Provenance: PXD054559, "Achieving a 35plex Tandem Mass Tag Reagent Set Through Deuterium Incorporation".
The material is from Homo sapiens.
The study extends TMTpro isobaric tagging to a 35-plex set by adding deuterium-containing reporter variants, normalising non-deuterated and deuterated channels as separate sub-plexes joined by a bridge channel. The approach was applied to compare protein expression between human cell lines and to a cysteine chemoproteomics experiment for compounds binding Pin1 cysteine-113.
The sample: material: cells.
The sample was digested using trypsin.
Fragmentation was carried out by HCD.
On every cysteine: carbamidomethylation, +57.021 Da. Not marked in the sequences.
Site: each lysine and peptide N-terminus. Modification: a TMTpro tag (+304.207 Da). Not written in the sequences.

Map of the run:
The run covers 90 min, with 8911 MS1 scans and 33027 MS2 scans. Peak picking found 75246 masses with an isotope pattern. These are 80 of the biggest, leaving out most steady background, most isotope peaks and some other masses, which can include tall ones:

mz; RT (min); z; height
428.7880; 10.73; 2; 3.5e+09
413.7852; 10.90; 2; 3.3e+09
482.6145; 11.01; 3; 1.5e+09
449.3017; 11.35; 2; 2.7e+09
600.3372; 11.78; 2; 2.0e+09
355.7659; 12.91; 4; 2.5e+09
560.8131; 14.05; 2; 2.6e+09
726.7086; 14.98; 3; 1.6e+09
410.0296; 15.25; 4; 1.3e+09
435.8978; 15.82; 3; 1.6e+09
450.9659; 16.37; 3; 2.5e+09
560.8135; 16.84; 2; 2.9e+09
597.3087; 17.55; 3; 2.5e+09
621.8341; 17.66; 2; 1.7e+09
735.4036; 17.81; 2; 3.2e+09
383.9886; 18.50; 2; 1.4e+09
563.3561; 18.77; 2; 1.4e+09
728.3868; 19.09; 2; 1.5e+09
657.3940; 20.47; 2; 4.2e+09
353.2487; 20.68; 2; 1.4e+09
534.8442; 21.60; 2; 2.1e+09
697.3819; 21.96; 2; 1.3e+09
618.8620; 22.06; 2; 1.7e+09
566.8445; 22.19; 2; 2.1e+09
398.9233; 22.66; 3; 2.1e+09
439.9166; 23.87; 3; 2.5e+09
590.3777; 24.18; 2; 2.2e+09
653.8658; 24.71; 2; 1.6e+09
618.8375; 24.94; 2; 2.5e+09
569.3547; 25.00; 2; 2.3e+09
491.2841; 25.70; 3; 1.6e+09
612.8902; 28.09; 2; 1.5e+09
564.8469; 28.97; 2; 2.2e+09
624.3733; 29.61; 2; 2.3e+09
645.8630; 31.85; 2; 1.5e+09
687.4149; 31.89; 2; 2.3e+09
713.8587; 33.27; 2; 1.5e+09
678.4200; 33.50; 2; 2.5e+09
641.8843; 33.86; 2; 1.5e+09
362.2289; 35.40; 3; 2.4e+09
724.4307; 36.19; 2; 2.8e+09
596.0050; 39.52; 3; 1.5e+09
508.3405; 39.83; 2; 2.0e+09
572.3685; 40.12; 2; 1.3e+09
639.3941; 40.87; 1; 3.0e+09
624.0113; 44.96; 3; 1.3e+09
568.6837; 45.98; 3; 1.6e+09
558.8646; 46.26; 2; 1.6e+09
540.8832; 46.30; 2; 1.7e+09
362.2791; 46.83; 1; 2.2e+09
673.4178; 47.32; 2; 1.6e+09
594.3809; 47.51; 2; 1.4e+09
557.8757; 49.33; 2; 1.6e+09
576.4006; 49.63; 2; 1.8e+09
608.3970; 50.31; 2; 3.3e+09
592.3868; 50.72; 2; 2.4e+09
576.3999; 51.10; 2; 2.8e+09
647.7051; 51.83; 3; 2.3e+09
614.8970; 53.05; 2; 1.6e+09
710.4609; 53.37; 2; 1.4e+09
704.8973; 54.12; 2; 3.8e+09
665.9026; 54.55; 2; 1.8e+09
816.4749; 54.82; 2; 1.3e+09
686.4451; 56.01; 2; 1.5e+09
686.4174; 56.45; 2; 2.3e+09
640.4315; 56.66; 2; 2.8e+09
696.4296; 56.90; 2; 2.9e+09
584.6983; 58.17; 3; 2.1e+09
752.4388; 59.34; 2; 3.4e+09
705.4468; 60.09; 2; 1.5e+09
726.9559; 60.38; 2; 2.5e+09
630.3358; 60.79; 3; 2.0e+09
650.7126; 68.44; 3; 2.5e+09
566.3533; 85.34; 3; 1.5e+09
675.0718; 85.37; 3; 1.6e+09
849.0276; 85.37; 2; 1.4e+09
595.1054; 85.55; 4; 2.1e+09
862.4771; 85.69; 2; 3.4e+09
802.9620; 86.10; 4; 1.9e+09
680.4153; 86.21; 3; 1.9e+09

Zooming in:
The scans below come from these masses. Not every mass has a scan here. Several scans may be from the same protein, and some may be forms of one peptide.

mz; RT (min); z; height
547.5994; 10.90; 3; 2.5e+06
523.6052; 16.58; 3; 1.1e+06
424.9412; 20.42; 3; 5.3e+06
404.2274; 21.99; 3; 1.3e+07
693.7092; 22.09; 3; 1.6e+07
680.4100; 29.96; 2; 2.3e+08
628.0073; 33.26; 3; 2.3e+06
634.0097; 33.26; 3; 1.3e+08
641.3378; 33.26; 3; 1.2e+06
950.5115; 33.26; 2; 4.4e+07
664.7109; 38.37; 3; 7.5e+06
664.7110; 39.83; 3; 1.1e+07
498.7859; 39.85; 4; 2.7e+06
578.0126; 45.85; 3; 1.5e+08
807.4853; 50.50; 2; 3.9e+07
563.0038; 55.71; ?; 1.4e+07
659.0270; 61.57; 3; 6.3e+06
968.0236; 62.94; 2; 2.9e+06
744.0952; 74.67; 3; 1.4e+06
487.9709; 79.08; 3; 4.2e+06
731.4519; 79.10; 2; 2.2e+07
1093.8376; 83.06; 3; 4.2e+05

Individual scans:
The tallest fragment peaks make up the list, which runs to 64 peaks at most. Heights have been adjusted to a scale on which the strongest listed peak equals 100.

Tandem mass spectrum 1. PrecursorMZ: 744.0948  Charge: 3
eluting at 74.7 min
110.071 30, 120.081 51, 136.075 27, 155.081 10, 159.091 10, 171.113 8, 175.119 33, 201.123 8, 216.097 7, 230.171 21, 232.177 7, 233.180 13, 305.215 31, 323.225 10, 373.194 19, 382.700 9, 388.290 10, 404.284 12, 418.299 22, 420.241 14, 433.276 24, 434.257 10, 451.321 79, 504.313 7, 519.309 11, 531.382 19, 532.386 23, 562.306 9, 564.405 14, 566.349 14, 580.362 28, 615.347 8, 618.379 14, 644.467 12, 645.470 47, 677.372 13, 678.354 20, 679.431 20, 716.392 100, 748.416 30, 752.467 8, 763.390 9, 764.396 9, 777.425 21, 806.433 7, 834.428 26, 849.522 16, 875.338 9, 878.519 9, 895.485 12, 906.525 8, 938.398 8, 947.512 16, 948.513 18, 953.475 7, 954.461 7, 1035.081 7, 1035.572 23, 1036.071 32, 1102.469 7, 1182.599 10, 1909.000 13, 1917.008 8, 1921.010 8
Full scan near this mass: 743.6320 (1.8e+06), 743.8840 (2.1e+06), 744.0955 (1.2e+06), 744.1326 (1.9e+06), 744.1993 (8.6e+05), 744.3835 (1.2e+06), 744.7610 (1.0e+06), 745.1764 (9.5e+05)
Candidate: DVVVQKQMAFMLGR
Conf.: tentative
Protein: 26S proteasome non-ATPase regulatory subunit 2 (PSMD2, Q13200), if the peptide is right
Ions assigned:
| m/z | ion |
|---|---|
| 120.081 | F immonium |
| 175.119 | y1 |
| 305.215 | intact tag |
| 618.379 | b3 |
| 420.241 | b1 |
| 519.309 | b2 |
| 953.475 | y8 |

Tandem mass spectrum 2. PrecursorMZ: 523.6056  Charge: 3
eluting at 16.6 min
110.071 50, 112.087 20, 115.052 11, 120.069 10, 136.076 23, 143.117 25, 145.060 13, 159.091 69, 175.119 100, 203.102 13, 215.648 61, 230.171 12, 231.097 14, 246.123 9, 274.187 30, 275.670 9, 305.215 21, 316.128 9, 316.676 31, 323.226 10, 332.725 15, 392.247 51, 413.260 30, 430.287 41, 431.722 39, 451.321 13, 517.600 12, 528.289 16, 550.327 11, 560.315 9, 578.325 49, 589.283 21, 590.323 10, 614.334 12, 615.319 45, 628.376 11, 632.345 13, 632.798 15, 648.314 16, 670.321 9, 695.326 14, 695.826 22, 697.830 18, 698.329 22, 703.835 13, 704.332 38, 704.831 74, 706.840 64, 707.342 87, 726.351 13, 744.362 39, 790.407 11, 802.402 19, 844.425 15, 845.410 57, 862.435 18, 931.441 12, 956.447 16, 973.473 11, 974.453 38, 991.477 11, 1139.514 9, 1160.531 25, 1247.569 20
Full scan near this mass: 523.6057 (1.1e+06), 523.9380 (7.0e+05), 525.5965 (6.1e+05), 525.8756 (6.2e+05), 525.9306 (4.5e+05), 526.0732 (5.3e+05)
Candidate: SWETESDRVR
Conf.: firm
Protein: Ubiquitin carboxyl-terminal hydrolase 24 (USP24, Q9UPU5)
Ions assigned:
| m/z | ion |
|---|---|
| 175.119 | y1 |
| 159.091 | W immonium |
| 215.648 | y3++ |
| 845.410 | y7-NH3 |
| 392.247 | b1 |
| 578.325 | b2 |
| 615.319 | y5-NH3 |
| 430.287 | y3 |
| 431.722 | y7++ |
| 744.362 | y6-NH3 |
| 974.453 | y8-NH3 |
| 316.676 | y5++ |
| 274.187 | y2 |
| 413.260 | y3-NH3 |
| 1160.531 | y9-NH3 |
| 589.283 | y9++ |
| 305.215 | intact tag |
| 112.087 | R-NH3 immonium |
| 862.435 | y7 |
| 648.314 | b8++ |
| 528.289 | y4-NH3 |
| 844.425 | y7-H2O |
| 231.097 | internal ET |
| 632.345 | y5 |
| 203.102 | internal ET-CO |
| 614.334 | y5-H2O |
| 517.600 | precursor-H2O+++ |
| 973.473 | y8-H2O |
| 550.327 | a2 |
| 991.477 | y8 |
| 790.407 | b4-H2O |
| 316.128 | internal WE |
| 1139.514 | b7 |
| 560.315 | b2-H2O |

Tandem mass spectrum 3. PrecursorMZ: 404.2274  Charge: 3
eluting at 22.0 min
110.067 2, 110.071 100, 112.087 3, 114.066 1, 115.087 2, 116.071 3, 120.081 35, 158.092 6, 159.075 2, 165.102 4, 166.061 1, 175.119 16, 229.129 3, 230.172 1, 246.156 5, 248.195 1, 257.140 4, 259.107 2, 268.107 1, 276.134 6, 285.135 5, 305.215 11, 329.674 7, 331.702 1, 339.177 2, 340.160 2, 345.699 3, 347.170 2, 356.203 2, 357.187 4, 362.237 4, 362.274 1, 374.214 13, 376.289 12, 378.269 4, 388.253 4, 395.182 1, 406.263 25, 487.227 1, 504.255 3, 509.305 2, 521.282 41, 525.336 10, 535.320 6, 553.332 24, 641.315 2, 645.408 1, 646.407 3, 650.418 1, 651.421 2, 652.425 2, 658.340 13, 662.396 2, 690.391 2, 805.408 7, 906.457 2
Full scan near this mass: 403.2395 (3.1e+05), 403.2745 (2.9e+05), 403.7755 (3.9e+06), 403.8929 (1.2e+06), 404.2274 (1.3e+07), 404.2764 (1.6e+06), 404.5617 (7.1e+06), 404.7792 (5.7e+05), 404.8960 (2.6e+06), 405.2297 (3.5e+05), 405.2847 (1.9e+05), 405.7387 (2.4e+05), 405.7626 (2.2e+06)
Candidate: TFHFQAR
Conf.: firm
Protein: Oxysterol-binding protein-related protein 9 (OSBPL9, Q96SU4)
Ions assigned:
| m/z | ion |
|---|---|
| 110.071 | H immonium |
| 521.282 | y4 |
| 120.081 | F immonium |
| 406.263 | b1 |
| 553.332 | b2 |
| 175.119 | y1 |
| 374.214 | y3 |
| 658.340 | y5 |
| 305.215 | intact tag |
| 525.336 | a2 |
| 329.674 | y5++ |
| 805.408 | y6 |
| 158.092 | y1-NH3 |
| 276.134 | internal FQ |
| 535.320 | b2-H2O |
| 285.135 | internal FH |
| 246.156 | y2 |
| 378.269 | a1 |
| 257.140 | internal FH-CO |
| 357.187 | y3-NH3 |
| 229.129 | y2-NH3 |
| 504.255 | y4-NH3 |
| 112.087 | R-NH3 immonium |
| 345.699 | b3++ |
| 690.391 | b3 |
| 356.203 | y3-H2O |
| 662.396 | a3 |
| 347.170 | internal FQA |
| 641.315 | y5-NH3 |

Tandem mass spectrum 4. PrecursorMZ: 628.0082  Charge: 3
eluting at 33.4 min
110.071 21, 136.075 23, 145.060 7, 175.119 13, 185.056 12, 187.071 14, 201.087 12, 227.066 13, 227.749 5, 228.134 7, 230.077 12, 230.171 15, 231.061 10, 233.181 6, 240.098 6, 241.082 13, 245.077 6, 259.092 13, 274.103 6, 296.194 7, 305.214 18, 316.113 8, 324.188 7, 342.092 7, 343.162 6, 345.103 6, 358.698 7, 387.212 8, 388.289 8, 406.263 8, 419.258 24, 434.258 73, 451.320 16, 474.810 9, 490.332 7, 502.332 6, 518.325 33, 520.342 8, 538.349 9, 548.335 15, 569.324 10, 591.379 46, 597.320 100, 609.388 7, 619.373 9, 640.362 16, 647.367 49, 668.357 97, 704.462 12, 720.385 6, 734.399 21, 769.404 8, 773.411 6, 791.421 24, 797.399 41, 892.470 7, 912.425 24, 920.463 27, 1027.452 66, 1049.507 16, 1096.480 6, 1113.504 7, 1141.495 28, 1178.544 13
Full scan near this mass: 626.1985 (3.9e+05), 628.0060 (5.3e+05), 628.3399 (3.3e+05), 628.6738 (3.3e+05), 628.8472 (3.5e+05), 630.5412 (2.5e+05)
Candidate: no confident match

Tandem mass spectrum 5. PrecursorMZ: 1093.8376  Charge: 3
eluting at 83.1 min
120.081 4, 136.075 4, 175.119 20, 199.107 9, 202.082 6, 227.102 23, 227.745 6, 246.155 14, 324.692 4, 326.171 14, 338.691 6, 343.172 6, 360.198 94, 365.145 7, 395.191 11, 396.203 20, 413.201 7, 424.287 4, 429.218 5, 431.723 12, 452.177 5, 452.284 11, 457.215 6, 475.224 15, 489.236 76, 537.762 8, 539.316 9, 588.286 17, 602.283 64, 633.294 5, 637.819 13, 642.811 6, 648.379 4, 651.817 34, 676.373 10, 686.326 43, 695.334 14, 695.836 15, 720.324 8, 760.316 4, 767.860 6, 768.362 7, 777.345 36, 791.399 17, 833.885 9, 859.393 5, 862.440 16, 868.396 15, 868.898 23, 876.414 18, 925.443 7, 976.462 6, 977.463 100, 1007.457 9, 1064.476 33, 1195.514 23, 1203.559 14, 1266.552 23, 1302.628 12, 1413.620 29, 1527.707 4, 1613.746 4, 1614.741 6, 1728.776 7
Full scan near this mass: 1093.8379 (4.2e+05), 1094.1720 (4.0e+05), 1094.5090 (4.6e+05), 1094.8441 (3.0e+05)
Candidate: FSHDADPEVSYNSIFAMGMVGSGTN[+0.9840]NAR
Conf.: firm
Protein: 26S proteasome non-ATPase regulatory subunit 2 (PSMD2, Q13200)
Ions assigned:
| m/z | ion |
|---|---|
| 977.463 | b6 |
| 360.198 | y3 |
| 489.236 | b6++ |
| 602.283 | b8++ |
| 686.326 | b10-H2O++ |
| 777.345 | y8 |
| 651.817 | b9++ |
| 1064.476 | y11 |
| 1413.620 | y14 |
| 1266.552 | y13 |
| 1195.514 | y12 |
| 227.102 | internal PE |
| 868.898 | b13-H2O++ isotope |
| 396.203 | b4++ |
| 175.119 | y1 |
| 876.414 | y9 |
| 791.399 | b4 |
| 862.440 | b5 |
| 475.224 | y4 |
| 695.836 | b10++ isotope |
| 868.396 | b13-H2O++ |
| 1203.559 | b8 |
| 695.334 | b10++ |
| 246.155 | y2 |
| 326.171 | internal PEV |
| 431.723 | b5++ |
| 1302.628 | b9 |
| 452.284 | b1 |
| 676.373 | b3 |
| 1007.457 | y10 |
| 833.885 | b12++ |
| 539.316 | b2 |
| 199.107 | internal PE-CO |
| 537.762 | b7++ |
| 720.324 | y7 |
| 413.201 | internal PEVS |
| 365.145 | internal SYN |
| 768.362 | b11-H2O++ isotope |
| 767.860 | b11-H2O++ |
| 1614.741 | y16 isotope |
| 343.172 | y3-NH3 |
| 457.215 | y4-H2O |
| 642.811 | b9-H2O++ |
| 338.691 | b3++ |
| 202.082 | internal NS |
| 859.393 | y9-NH3 |
| 633.294 | y6 |
| 452.177 | internal SYNS |
| 1613.746 | y16 |
| 120.081 | F immonium |
| 424.287 | a1 |
| 760.316 | y8-NH3 |
| 648.379 | a3 |
| 136.075 | Y immonium |

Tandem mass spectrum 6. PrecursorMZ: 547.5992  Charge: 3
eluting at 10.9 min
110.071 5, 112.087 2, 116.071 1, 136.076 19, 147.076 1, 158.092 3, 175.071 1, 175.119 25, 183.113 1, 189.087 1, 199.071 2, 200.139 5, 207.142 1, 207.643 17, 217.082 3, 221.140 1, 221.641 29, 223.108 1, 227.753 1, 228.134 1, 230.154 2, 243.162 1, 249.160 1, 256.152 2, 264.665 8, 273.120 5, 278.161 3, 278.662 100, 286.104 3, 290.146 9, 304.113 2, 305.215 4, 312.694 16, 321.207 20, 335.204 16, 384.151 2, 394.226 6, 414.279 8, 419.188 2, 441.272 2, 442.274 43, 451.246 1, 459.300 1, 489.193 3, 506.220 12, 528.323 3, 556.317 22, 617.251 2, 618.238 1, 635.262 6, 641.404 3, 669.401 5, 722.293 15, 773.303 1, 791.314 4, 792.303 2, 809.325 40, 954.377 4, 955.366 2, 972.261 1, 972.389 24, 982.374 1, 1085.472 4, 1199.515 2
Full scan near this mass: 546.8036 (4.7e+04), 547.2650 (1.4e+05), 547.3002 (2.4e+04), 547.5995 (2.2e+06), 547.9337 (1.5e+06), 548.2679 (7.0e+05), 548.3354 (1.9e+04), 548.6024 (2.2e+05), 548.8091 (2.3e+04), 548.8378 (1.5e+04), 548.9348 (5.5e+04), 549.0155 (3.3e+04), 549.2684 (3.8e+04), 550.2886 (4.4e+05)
Candidate: HNLYSSESEDR
Conf.: firm
Protein: Nicotinamide/nicotinic acid mononucleotide adenylyltransferase 1 (NMNAT1, Q9HAN9)
Ions assigned:
| m/z | ion |
|---|---|
| 278.662 | b2++ |
| 442.274 | b1 |
| 809.325 | y7 |
| 221.641 | b1++ |
| 175.119 | y1 |
| 972.389 | y8 |
| 556.317 | b2 |
| 136.076 | Y immonium |
| 335.204 | b3++ |
| 722.293 | y6 |
| 506.220 | y4 |
| 290.146 | y2 |
| 414.279 | a1 |
| 635.262 | y5 |
| 273.120 | y2-NH3 |
| 110.071 | H immonium |
| 200.139 | internal NL-CO |
| 669.401 | b3 |
| 791.314 | y7-H2O |
| 954.377 | y8-H2O |
| 305.215 | intact tag |
| 1085.472 | y9 |
| 158.092 | y1-NH3 |
| 489.193 | y4-NH3 |
| 217.082 | internal SE |
| 528.323 | a2 |
| 641.404 | a3 |
| 286.104 | internal SSE-H2O |
| 955.366 | y8-NH3 |
| 112.087 | R-NH3 immonium |
| 1199.515 | y10 |
| 304.113 | internal SSE |
| 199.071 | internal SE-H2O |
| 792.303 | y7-NH3 |
| 617.251 | y5-H2O |
| 419.188 | y3 |
| 189.087 | internal SE-CO |
| 228.134 | internal NL |
| 175.071 | internal SS |
| 147.076 | internal SS-CO |
| 451.246 | b5-H2O++ |
| 618.238 | y5-NH3 |

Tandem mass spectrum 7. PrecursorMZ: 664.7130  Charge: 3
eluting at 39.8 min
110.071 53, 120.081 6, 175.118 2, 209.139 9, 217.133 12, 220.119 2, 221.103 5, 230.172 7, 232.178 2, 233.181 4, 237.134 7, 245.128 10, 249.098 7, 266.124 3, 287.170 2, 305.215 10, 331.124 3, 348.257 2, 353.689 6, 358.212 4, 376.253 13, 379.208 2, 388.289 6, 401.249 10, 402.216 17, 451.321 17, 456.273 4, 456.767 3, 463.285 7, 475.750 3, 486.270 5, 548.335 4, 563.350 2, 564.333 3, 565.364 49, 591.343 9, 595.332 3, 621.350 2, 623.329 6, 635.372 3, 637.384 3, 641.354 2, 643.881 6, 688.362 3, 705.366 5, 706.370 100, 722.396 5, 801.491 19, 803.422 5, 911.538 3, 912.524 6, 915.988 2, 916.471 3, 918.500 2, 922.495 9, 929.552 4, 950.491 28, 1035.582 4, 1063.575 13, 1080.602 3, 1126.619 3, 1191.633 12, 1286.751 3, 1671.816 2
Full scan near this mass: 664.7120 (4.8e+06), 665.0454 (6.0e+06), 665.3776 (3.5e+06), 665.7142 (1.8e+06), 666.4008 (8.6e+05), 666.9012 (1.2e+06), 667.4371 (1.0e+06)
Candidate: ASQDPFLQHVNK
Conf.: firm
Protein: U3 small nucleolar RNA-associated protein 25 homolog (UTP25, Q68CQ4)
Ions assigned:
| m/z | ion |
|---|---|
| 706.370 | b4 |
| 110.071 | H immonium |
| 565.364 | y2 |
| 950.491 | b6 |
| 801.491 | y4 |
| 451.321 | y1 |
| 1063.575 | b7 |
| 376.253 | b1 |
| 1191.633 | b8 |
| 217.133 | internal PF-CO |
| 305.215 | intact tag |
| 245.128 | internal PF |
| 401.249 | y4++ |
| 591.343 | b3 |
| 209.139 | internal HV-CO |
| 922.495 | a6 |
| 237.134 | internal HV |
| 463.285 | b2 |
| 643.881 | y8++ |
| 912.524 | y5-NH3 |
| 623.329 | internal PFLQH |
| 120.081 | F immonium |
| 486.270 | internal PFLQ |
| 722.396 | internal PFLQHV |
| 803.422 | b5 |
| 1035.582 | a7 |
| 548.335 | y2-NH3 |
| 929.552 | y5 |
| 358.212 | internal PFL |
| 456.767 | y5-NH3++ |
| 266.124 | internal QH |
| 688.362 | b4-H2O |
| 331.124 | internal SQD |
| 1286.751 | y8 |
| 635.372 | y8-NH3++ |
| 379.208 | internal LQH |
| 348.257 | a1 |
| 563.350 | a3 |

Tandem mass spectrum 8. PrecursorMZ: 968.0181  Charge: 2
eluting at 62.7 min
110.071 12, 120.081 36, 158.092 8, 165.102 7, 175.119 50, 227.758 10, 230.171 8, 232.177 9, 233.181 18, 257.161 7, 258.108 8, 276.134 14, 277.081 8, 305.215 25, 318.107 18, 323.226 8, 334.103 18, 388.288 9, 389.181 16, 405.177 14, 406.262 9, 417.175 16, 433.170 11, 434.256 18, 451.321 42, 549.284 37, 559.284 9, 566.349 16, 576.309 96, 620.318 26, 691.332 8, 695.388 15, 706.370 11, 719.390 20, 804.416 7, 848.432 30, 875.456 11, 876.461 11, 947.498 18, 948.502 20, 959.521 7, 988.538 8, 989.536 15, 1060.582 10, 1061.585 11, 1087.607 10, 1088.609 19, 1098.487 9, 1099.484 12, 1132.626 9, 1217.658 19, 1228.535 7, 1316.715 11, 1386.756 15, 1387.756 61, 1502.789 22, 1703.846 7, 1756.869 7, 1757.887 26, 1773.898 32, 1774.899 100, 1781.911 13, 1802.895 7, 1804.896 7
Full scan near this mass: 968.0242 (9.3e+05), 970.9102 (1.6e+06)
Candidate: EDAVEVLAIDNTSVR
Conf.: firm
Protein: Methylmalonyl-CoA mutase, mitochondrial (MMUT, P22033)
Ions assigned:
| m/z | ion |
|---|---|
| 576.309 | y5 |
| 175.119 | y1 |
| 549.284 | b2 |
| 848.432 | b5 |
| 620.318 | b3 |
| 305.215 | intact tag |
| 948.502 | b6 isotope |
| 719.390 | b4 |
| 947.498 | b6 |
| 434.256 | b1 |
| 1386.756 | y13 |
| 876.461 | y8 isotope |
| 1061.585 | b7 isotope |
| 875.456 | y8 |
| 1060.582 | b7 |
| 1087.607 | y10 |
| 559.284 | y5-NH3 |
| 406.262 | a1 |
| 691.332 | y6 |
| 988.538 | y9 |
| 158.092 | y1-NH3 |
| 257.161 | y2-NH3 |
| 804.416 | y7 |

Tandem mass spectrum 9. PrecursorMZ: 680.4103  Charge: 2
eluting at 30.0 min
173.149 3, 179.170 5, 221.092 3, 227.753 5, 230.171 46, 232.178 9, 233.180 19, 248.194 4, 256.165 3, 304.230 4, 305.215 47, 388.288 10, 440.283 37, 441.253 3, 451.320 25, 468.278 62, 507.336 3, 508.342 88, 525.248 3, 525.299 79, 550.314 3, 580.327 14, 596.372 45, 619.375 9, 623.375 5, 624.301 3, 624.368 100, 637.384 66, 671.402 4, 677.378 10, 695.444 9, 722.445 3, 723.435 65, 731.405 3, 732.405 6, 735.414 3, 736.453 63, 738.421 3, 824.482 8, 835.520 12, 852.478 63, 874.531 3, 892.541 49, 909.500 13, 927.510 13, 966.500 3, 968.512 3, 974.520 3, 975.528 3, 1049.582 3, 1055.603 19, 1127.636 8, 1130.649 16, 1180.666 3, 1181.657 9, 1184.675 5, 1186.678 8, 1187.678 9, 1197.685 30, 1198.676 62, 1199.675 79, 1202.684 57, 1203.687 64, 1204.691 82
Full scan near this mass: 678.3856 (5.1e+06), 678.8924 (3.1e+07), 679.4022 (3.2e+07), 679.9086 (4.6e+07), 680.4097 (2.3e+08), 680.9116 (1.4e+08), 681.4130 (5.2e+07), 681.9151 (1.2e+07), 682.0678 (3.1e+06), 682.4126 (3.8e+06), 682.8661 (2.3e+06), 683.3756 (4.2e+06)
Candidate: YGVVEGK
Conf.: firm
Protein: Fructose-2,6-bisphosphatase TIGAR (TIGAR, Q9NQ88)
Ions assigned:
| m/z | ion |
|---|---|
| 624.368 | b3 |
| 508.342 | y2 |
| 525.299 | b2 |
| 637.384 | y3 |
| 723.435 | b4 |
| 736.453 | y4 |
| 852.478 | b5 |
| 468.278 | b1 |
| 892.541 | y6 |
| 305.215 | intact tag |
| 596.372 | a3 |
| 440.283 | a1 |
| 451.320 | y1 |
| 909.500 | b6 |
| 835.520 | y5 |
| 619.375 | y3-H2O |
| 695.444 | a4 |
| 824.482 | a5 |
| 671.402 | precursor-H2O++ |
| 256.165 | internal GVV |
| 874.531 | y6-H2O |

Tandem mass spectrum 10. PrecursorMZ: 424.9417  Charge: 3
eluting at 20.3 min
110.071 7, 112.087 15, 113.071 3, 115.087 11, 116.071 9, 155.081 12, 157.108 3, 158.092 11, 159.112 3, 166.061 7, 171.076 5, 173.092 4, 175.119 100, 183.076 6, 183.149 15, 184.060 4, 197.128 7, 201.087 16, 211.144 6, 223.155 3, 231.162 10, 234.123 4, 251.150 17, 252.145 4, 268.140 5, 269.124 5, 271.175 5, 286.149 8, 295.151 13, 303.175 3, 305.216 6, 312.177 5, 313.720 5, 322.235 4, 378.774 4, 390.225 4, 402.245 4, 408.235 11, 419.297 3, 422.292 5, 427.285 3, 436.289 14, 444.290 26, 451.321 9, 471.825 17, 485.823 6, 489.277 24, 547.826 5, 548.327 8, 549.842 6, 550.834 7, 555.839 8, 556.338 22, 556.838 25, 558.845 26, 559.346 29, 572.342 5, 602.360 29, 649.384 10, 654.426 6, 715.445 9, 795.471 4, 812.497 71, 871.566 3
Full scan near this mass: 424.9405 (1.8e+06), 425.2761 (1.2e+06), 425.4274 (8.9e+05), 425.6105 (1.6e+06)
Candidate: RPILSVQR
Conf.: firm
Protein: Transmembrane protein 104 (TMEM104, Q8NE00)
Ions assigned:
| m/z | ion |
|---|---|
| 175.119 | y1 |
| 812.497 | y7 |
| 602.360 | y5 |
| 489.277 | y4 |
| 112.087 | R-NH3 immonium |
| 183.149 | internal PI-CO |
| 436.289 | b5++ |
| 158.092 | y1-NH3 |
| 231.162 | b1++ |
| 715.445 | y6 |
| 286.149 | y2-NH3 |
| 305.216 | intact tag |
| 211.144 | internal PI |
| 485.823 | b6++ |
| 654.426 | b3-NH3 |
| 271.175 | b2-NH3++ |
| 795.471 | y7-NH3 |
| 402.245 | y3 |
| 157.108 | y1-H2O |
| 427.285 | b5-H2O++ |
| 303.175 | y2 |
| 871.566 | b5 |

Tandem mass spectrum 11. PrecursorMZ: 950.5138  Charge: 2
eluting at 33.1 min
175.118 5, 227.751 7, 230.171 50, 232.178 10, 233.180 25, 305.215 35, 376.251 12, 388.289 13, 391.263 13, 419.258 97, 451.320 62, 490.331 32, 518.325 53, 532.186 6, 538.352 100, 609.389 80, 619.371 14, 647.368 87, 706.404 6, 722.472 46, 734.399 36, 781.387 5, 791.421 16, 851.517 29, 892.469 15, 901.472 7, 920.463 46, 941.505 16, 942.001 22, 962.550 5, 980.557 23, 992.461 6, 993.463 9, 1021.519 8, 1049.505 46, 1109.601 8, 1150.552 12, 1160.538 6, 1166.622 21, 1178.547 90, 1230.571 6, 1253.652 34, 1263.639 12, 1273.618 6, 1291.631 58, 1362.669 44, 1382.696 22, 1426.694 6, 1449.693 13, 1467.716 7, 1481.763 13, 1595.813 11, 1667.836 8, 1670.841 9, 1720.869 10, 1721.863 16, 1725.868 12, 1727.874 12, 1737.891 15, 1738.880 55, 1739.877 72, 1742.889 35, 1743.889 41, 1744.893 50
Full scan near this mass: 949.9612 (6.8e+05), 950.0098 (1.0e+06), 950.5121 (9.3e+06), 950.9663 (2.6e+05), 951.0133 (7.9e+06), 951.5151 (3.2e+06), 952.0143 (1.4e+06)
Candidate: NVESGEEELASK
Conf.: firm
Protein: Serine/threonine-protein phosphatase PGAM5, mitochondrial (PGAM5, Q96HS1)
Ions assigned:
| m/z | ion |
|---|---|
| 538.352 | y2 |
| 419.258 | b1 |
| 1178.547 | b8 |
| 647.368 | b3 |
| 609.389 | y3 |
| 451.320 | y1 |
| 1291.631 | b9 |
| 518.325 | b2 |
| 1049.505 | b7 |
| 722.472 | y4 |
| 920.463 | b6 |
| 1362.669 | b10 |
| 734.399 | b4 |
| 305.215 | intact tag |
| 1253.652 | y9 |
| 490.331 | a2 |
| 851.517 | y5 |
| 980.557 | y6 |
| 942.001 | precursor-NH3++ |
| 1382.696 | y10 |
| 1166.622 | y8 |
| 941.505 | precursor-H2O++ |
| 791.421 | b5 |
| 892.469 | a6 |
| 619.371 | a3 |
| 391.263 | a1 |
| 1449.693 | b11 |
| 1481.763 | y11 |
| 1150.552 | a8 |
| 1263.639 | a9 |
| 1109.601 | y7 |
| 1160.538 | b8-H2O |
| 706.404 | a4 |
| 1273.618 | b9-H2O |
| 962.550 | y6-H2O |

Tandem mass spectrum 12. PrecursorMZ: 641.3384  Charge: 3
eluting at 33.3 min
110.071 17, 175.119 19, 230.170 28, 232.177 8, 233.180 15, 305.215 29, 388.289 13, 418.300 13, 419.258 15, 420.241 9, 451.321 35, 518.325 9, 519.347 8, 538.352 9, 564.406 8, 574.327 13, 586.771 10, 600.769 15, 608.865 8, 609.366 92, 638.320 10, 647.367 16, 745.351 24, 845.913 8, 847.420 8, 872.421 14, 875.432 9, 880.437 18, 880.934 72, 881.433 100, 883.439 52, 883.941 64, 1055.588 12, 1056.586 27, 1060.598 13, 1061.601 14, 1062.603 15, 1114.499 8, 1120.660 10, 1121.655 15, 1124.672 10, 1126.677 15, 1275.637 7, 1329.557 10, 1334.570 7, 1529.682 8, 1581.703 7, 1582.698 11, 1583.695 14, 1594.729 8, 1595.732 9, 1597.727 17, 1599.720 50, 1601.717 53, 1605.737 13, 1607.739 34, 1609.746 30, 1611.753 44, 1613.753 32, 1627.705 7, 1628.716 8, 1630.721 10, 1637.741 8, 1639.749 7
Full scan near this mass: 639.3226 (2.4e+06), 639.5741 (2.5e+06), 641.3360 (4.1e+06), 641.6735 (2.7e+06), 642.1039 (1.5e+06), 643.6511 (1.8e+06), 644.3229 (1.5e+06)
Candidate: NVESGEEELASK with a sodium ion in place of a proton (+21.982 Da); the site is not settled
Conf.: tentative
Protein: Serine/threonine-protein phosphatase PGAM5, mitochondrial (PGAM5, Q96HS1), if the peptide is right
Ions assigned:
| m/z | ion |
|---|---|
| 451.321 | y1 |
| 305.215 | intact tag |
| 647.367 | b3 |
| 419.258 | b1 |
| 638.320 | y9++ |
| 538.352 | y2 |
| 518.325 | b2 |
| 1275.637 | y9 |

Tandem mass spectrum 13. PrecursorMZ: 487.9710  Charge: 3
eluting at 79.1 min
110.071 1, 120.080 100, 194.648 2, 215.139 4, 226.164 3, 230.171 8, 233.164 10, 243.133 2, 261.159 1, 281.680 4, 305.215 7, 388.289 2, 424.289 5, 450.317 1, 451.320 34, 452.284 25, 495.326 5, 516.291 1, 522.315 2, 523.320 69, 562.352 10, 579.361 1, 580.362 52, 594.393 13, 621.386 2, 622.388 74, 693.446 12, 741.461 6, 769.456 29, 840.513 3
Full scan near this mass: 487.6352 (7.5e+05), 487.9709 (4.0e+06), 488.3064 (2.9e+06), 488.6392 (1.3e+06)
Candidate: FAVFIEK
Conf.: firm
Protein: Alpha-internexin (INA, Q16352)
Ions assigned:
| m/z | ion |
|---|---|
| 120.080 | F immonium |
| 622.388 | b3 |
| 523.320 | b2 |
| 580.362 | y2 |
| 451.320 | y1 |
| 769.456 | b4 |
| 452.284 | b1 |
| 594.393 | a3 |
| 693.446 | y3 |
| 562.352 | y2-H2O |
| 233.164 | internal FI-CO |
| 305.215 | intact tag |
| 741.461 | a4 |
| 495.326 | a2 |
| 424.289 | a1 |
| 281.680 | y2-H2O++ |
| 215.139 | internal IE-CO |
| 840.513 | y4 |
| 226.164 | y1++ |
| 243.133 | internal IE |
| 261.159 | internal FI |

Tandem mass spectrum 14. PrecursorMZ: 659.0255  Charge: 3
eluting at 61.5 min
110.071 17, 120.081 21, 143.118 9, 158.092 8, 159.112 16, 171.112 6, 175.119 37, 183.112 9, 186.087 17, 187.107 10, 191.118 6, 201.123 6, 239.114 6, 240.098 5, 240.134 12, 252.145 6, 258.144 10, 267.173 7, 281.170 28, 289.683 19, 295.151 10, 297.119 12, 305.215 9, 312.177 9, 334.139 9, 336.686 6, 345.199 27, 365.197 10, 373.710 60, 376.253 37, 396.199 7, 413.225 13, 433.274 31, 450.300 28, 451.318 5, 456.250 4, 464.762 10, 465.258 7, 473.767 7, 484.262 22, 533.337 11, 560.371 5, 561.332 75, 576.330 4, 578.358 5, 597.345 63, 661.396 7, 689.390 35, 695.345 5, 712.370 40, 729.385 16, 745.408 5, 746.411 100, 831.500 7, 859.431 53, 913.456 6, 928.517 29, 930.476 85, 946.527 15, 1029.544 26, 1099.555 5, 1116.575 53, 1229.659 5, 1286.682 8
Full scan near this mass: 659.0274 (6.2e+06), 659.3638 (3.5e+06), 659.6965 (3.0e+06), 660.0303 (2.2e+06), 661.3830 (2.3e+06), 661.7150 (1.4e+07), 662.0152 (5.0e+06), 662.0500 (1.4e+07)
Candidate: AGQQGLSVAFDLATHR
Conf.: firm
Protein: Methylmalonyl-CoA mutase, mitochondrial (MMUT, P22033)
Ions assigned:
| m/z | ion |
|---|---|
| 746.411 | b5 |
| 930.476 | y8 |
| 561.332 | b3 |
| 597.345 | y5 |
| 1116.575 | y10 |
| 859.431 | y7 |
| 712.370 | y6 |
| 376.253 | b1 |
| 175.119 | y1 |
| 689.390 | b4 |
| 433.274 | b2 |
| 928.517 | b7-H2O |
| 1029.544 | y9 |
| 484.262 | y4 |
| 120.081 | F immonium |
| 110.071 | H immonium |
| 186.087 | internal GQ |
| 729.385 | b5-NH3 |
| 159.112 | internal SV-CO |
| 946.527 | b7 |
| 413.225 | y3 |
| 240.134 | internal GLS-H2O |
| 533.337 | a3 |
| 258.144 | internal GLS |
| 187.107 | internal SV |
| 295.151 | y2-NH3 |
| 305.215 | intact tag |
| 312.177 | y2 |
| 183.112 | internal LS-H2O |
| 143.118 | internal GL-CO |
| 334.139 | internal AFD |
| 1286.682 | y12 |
| 158.092 | y1-NH3 |
| 661.396 | a4 |
| 396.199 | y3-NH3 |
| 201.123 | internal LS |
| 171.112 | internal GL |
| 239.114 | internal TH |
| 913.456 | y8-NH3 |
| 1229.659 | y11 |
| 1099.555 | y10-NH3 |
| 695.345 | y6-NH3 |

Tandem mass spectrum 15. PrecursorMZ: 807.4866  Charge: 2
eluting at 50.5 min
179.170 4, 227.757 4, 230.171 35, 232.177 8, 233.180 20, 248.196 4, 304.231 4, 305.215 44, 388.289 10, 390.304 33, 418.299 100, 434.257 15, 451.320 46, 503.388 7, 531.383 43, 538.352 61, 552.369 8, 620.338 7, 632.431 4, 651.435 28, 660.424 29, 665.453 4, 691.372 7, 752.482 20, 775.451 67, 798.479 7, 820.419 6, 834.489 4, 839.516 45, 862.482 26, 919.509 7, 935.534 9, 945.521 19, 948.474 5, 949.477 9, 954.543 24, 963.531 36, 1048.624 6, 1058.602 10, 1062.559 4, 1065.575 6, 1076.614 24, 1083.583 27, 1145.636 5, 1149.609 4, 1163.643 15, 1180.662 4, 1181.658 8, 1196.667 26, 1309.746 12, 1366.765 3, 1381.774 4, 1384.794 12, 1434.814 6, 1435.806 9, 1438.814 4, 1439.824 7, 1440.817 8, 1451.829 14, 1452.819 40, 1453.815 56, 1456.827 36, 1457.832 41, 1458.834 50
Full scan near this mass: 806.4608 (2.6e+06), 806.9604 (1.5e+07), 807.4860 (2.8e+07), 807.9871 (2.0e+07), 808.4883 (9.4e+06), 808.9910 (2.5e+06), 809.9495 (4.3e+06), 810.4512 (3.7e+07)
Candidate: LIEDSTLSK
Conf.: firm
Protein: Ubiquitin carboxyl-terminal hydrolase 24 (USP24, Q9UPU5)
Ions assigned:
| m/z | ion |
|---|---|
| 418.299 | b1 |
| 775.451 | b4 |
| 538.352 | y2 |
| 451.320 | y1 |
| 839.516 | y5 |
| 305.215 | intact tag |
| 531.383 | b2 |
| 963.531 | b6 |
| 390.304 | a1 |
| 660.424 | b3 |
| 651.435 | y3 |
| 1083.583 | y7 |
| 862.482 | b5 |
| 1196.667 | y8 |
| 1076.614 | b7 |
| 954.543 | y6 |
| 752.482 | y4 |
| 945.521 | b6-H2O |
| 1163.643 | b8 |
| 1058.602 | b7-H2O |
| 935.534 | a6 |
| 798.479 | precursor-H2O++ |
| 503.388 | a2 |
| 1065.575 | y7-H2O |
| 1048.624 | a7 |
| 1145.636 | b8-H2O |
| 632.431 | a3 |
| 834.489 | a5 |

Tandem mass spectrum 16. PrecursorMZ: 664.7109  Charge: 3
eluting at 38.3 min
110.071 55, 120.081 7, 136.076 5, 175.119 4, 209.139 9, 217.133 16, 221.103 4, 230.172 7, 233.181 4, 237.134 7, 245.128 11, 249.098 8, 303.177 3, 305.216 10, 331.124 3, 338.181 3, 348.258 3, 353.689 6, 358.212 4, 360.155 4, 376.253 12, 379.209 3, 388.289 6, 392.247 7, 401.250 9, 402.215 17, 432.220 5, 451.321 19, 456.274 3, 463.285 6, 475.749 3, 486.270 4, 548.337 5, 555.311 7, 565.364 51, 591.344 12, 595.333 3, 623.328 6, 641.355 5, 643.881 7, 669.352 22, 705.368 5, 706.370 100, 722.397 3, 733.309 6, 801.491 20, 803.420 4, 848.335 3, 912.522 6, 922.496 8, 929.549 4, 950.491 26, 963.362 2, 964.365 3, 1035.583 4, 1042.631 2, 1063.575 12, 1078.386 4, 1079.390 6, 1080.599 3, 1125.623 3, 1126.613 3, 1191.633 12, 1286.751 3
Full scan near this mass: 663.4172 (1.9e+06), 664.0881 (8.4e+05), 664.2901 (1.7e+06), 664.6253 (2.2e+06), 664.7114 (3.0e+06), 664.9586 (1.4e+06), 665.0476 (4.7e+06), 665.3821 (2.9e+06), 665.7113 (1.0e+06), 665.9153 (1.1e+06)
The same precursor as scan 7, but 2 min earlier. The peaks in common include scan 7's b8, y1, y2, y4, y4++, y5, y8 and y8++.
Candidate: ASQDPFLQHVNK
Conf.: firm
Protein: U3 small nucleolar RNA-associated protein 25 homolog (UTP25, Q68CQ4)
Ions assigned:
| m/z | ion |
|---|---|
| 706.370 | b4 |
| 110.071 | H immonium |
| 565.364 | y2 |
| 950.491 | b6 |
| 801.491 | y4 |
| 451.321 | y1 |
| 217.133 | internal PF-CO |
| 1191.633 | b8 |
| 376.253 | b1 |
| 1063.575 | b7 |
| 591.344 | b3 |
| 245.128 | internal PF |
| 305.216 | intact tag |
| 401.250 | y4++ |
| 209.139 | internal HV-CO |
| 922.496 | a6 |
| 643.881 | y8++ |
| 237.134 | internal HV |
| 120.081 | F immonium |
| 463.285 | b2 |
| 912.522 | y5-NH3 |
| 623.328 | internal PFLQH |
| 548.337 | y2-NH3 |
| 360.155 | internal DPF |
| 929.549 | y5 |
| 803.420 | b5 |
| 486.270 | internal PFLQ |
| 358.212 | internal PFL |
| 1035.583 | a7 |
| 722.397 | internal PFLQHV |
| 379.209 | internal LQH |
| 331.124 | internal SQD |
| 348.258 | a1 |
| 1286.751 | y8 |
| 1042.631 | y6 |

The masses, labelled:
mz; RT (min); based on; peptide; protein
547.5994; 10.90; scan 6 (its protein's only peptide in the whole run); HNLYSSESEDR; NMNAT1 (rests on one peptide)
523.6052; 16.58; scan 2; SWETESDRVR; USP24
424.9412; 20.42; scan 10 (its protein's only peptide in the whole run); RPILSVQR; TMEM104 (rests on one peptide)
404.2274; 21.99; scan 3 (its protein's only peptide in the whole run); TFHFQAR; OSBPL9 (rests on one peptide)
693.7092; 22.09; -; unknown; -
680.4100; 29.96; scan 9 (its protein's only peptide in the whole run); YGVVEGK; TIGAR (rests on one peptide)
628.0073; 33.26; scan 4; unknown; -
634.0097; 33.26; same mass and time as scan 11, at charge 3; NVESGEEELASK; PGAM5
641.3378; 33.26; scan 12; NVESGEEELASK + a sodium ion in place of a proton (+21.982 Da) (site open) (only a guess); PGAM5, if the peptide is right
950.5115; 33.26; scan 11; NVESGEEELASK; PGAM5
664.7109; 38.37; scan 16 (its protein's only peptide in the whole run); ASQDPFLQHVNK; UTP25 (rests on one peptide)
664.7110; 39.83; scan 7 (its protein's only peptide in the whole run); ASQDPFLQHVNK; UTP25 (rests on one peptide)
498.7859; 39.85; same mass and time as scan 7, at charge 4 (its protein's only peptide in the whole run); ASQDPFLQHVNK; UTP25 (rests on one peptide)
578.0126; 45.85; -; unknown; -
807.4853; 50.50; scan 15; LIEDSTLSK; USP24
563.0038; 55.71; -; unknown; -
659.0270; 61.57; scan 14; AGQQGLSVAFDLATHR; MMUT
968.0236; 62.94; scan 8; EDAVEVLAIDNTSVR; MMUT
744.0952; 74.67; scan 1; DVVVQKQMAFMLGR (uncertain); PSMD2, if the peptide is right
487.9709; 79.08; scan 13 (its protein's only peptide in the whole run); FAVFIEK; INA (rests on one peptide)
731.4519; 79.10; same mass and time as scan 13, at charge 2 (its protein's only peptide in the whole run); FAVFIEK; INA (rests on one peptide)
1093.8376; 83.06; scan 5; FSHDADPEVSYNSIFAMGMVGSGTN[+0.9840]NAR; PSMD2

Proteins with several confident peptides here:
- Scans 2 and 15: 2 peptides of Ubiquitin carboxyl-terminal hydrolase 24 (USP24, Q9UPU5). These scans cover residues 413-421 and 519-528 of its 2620 residues.
- Scans 8 and 14: 2 peptides of Methylmalonyl-CoA mutase, mitochondrial (MMUT, P22033). These scans cover residues 129-144 and 497-511 of its 750 residues.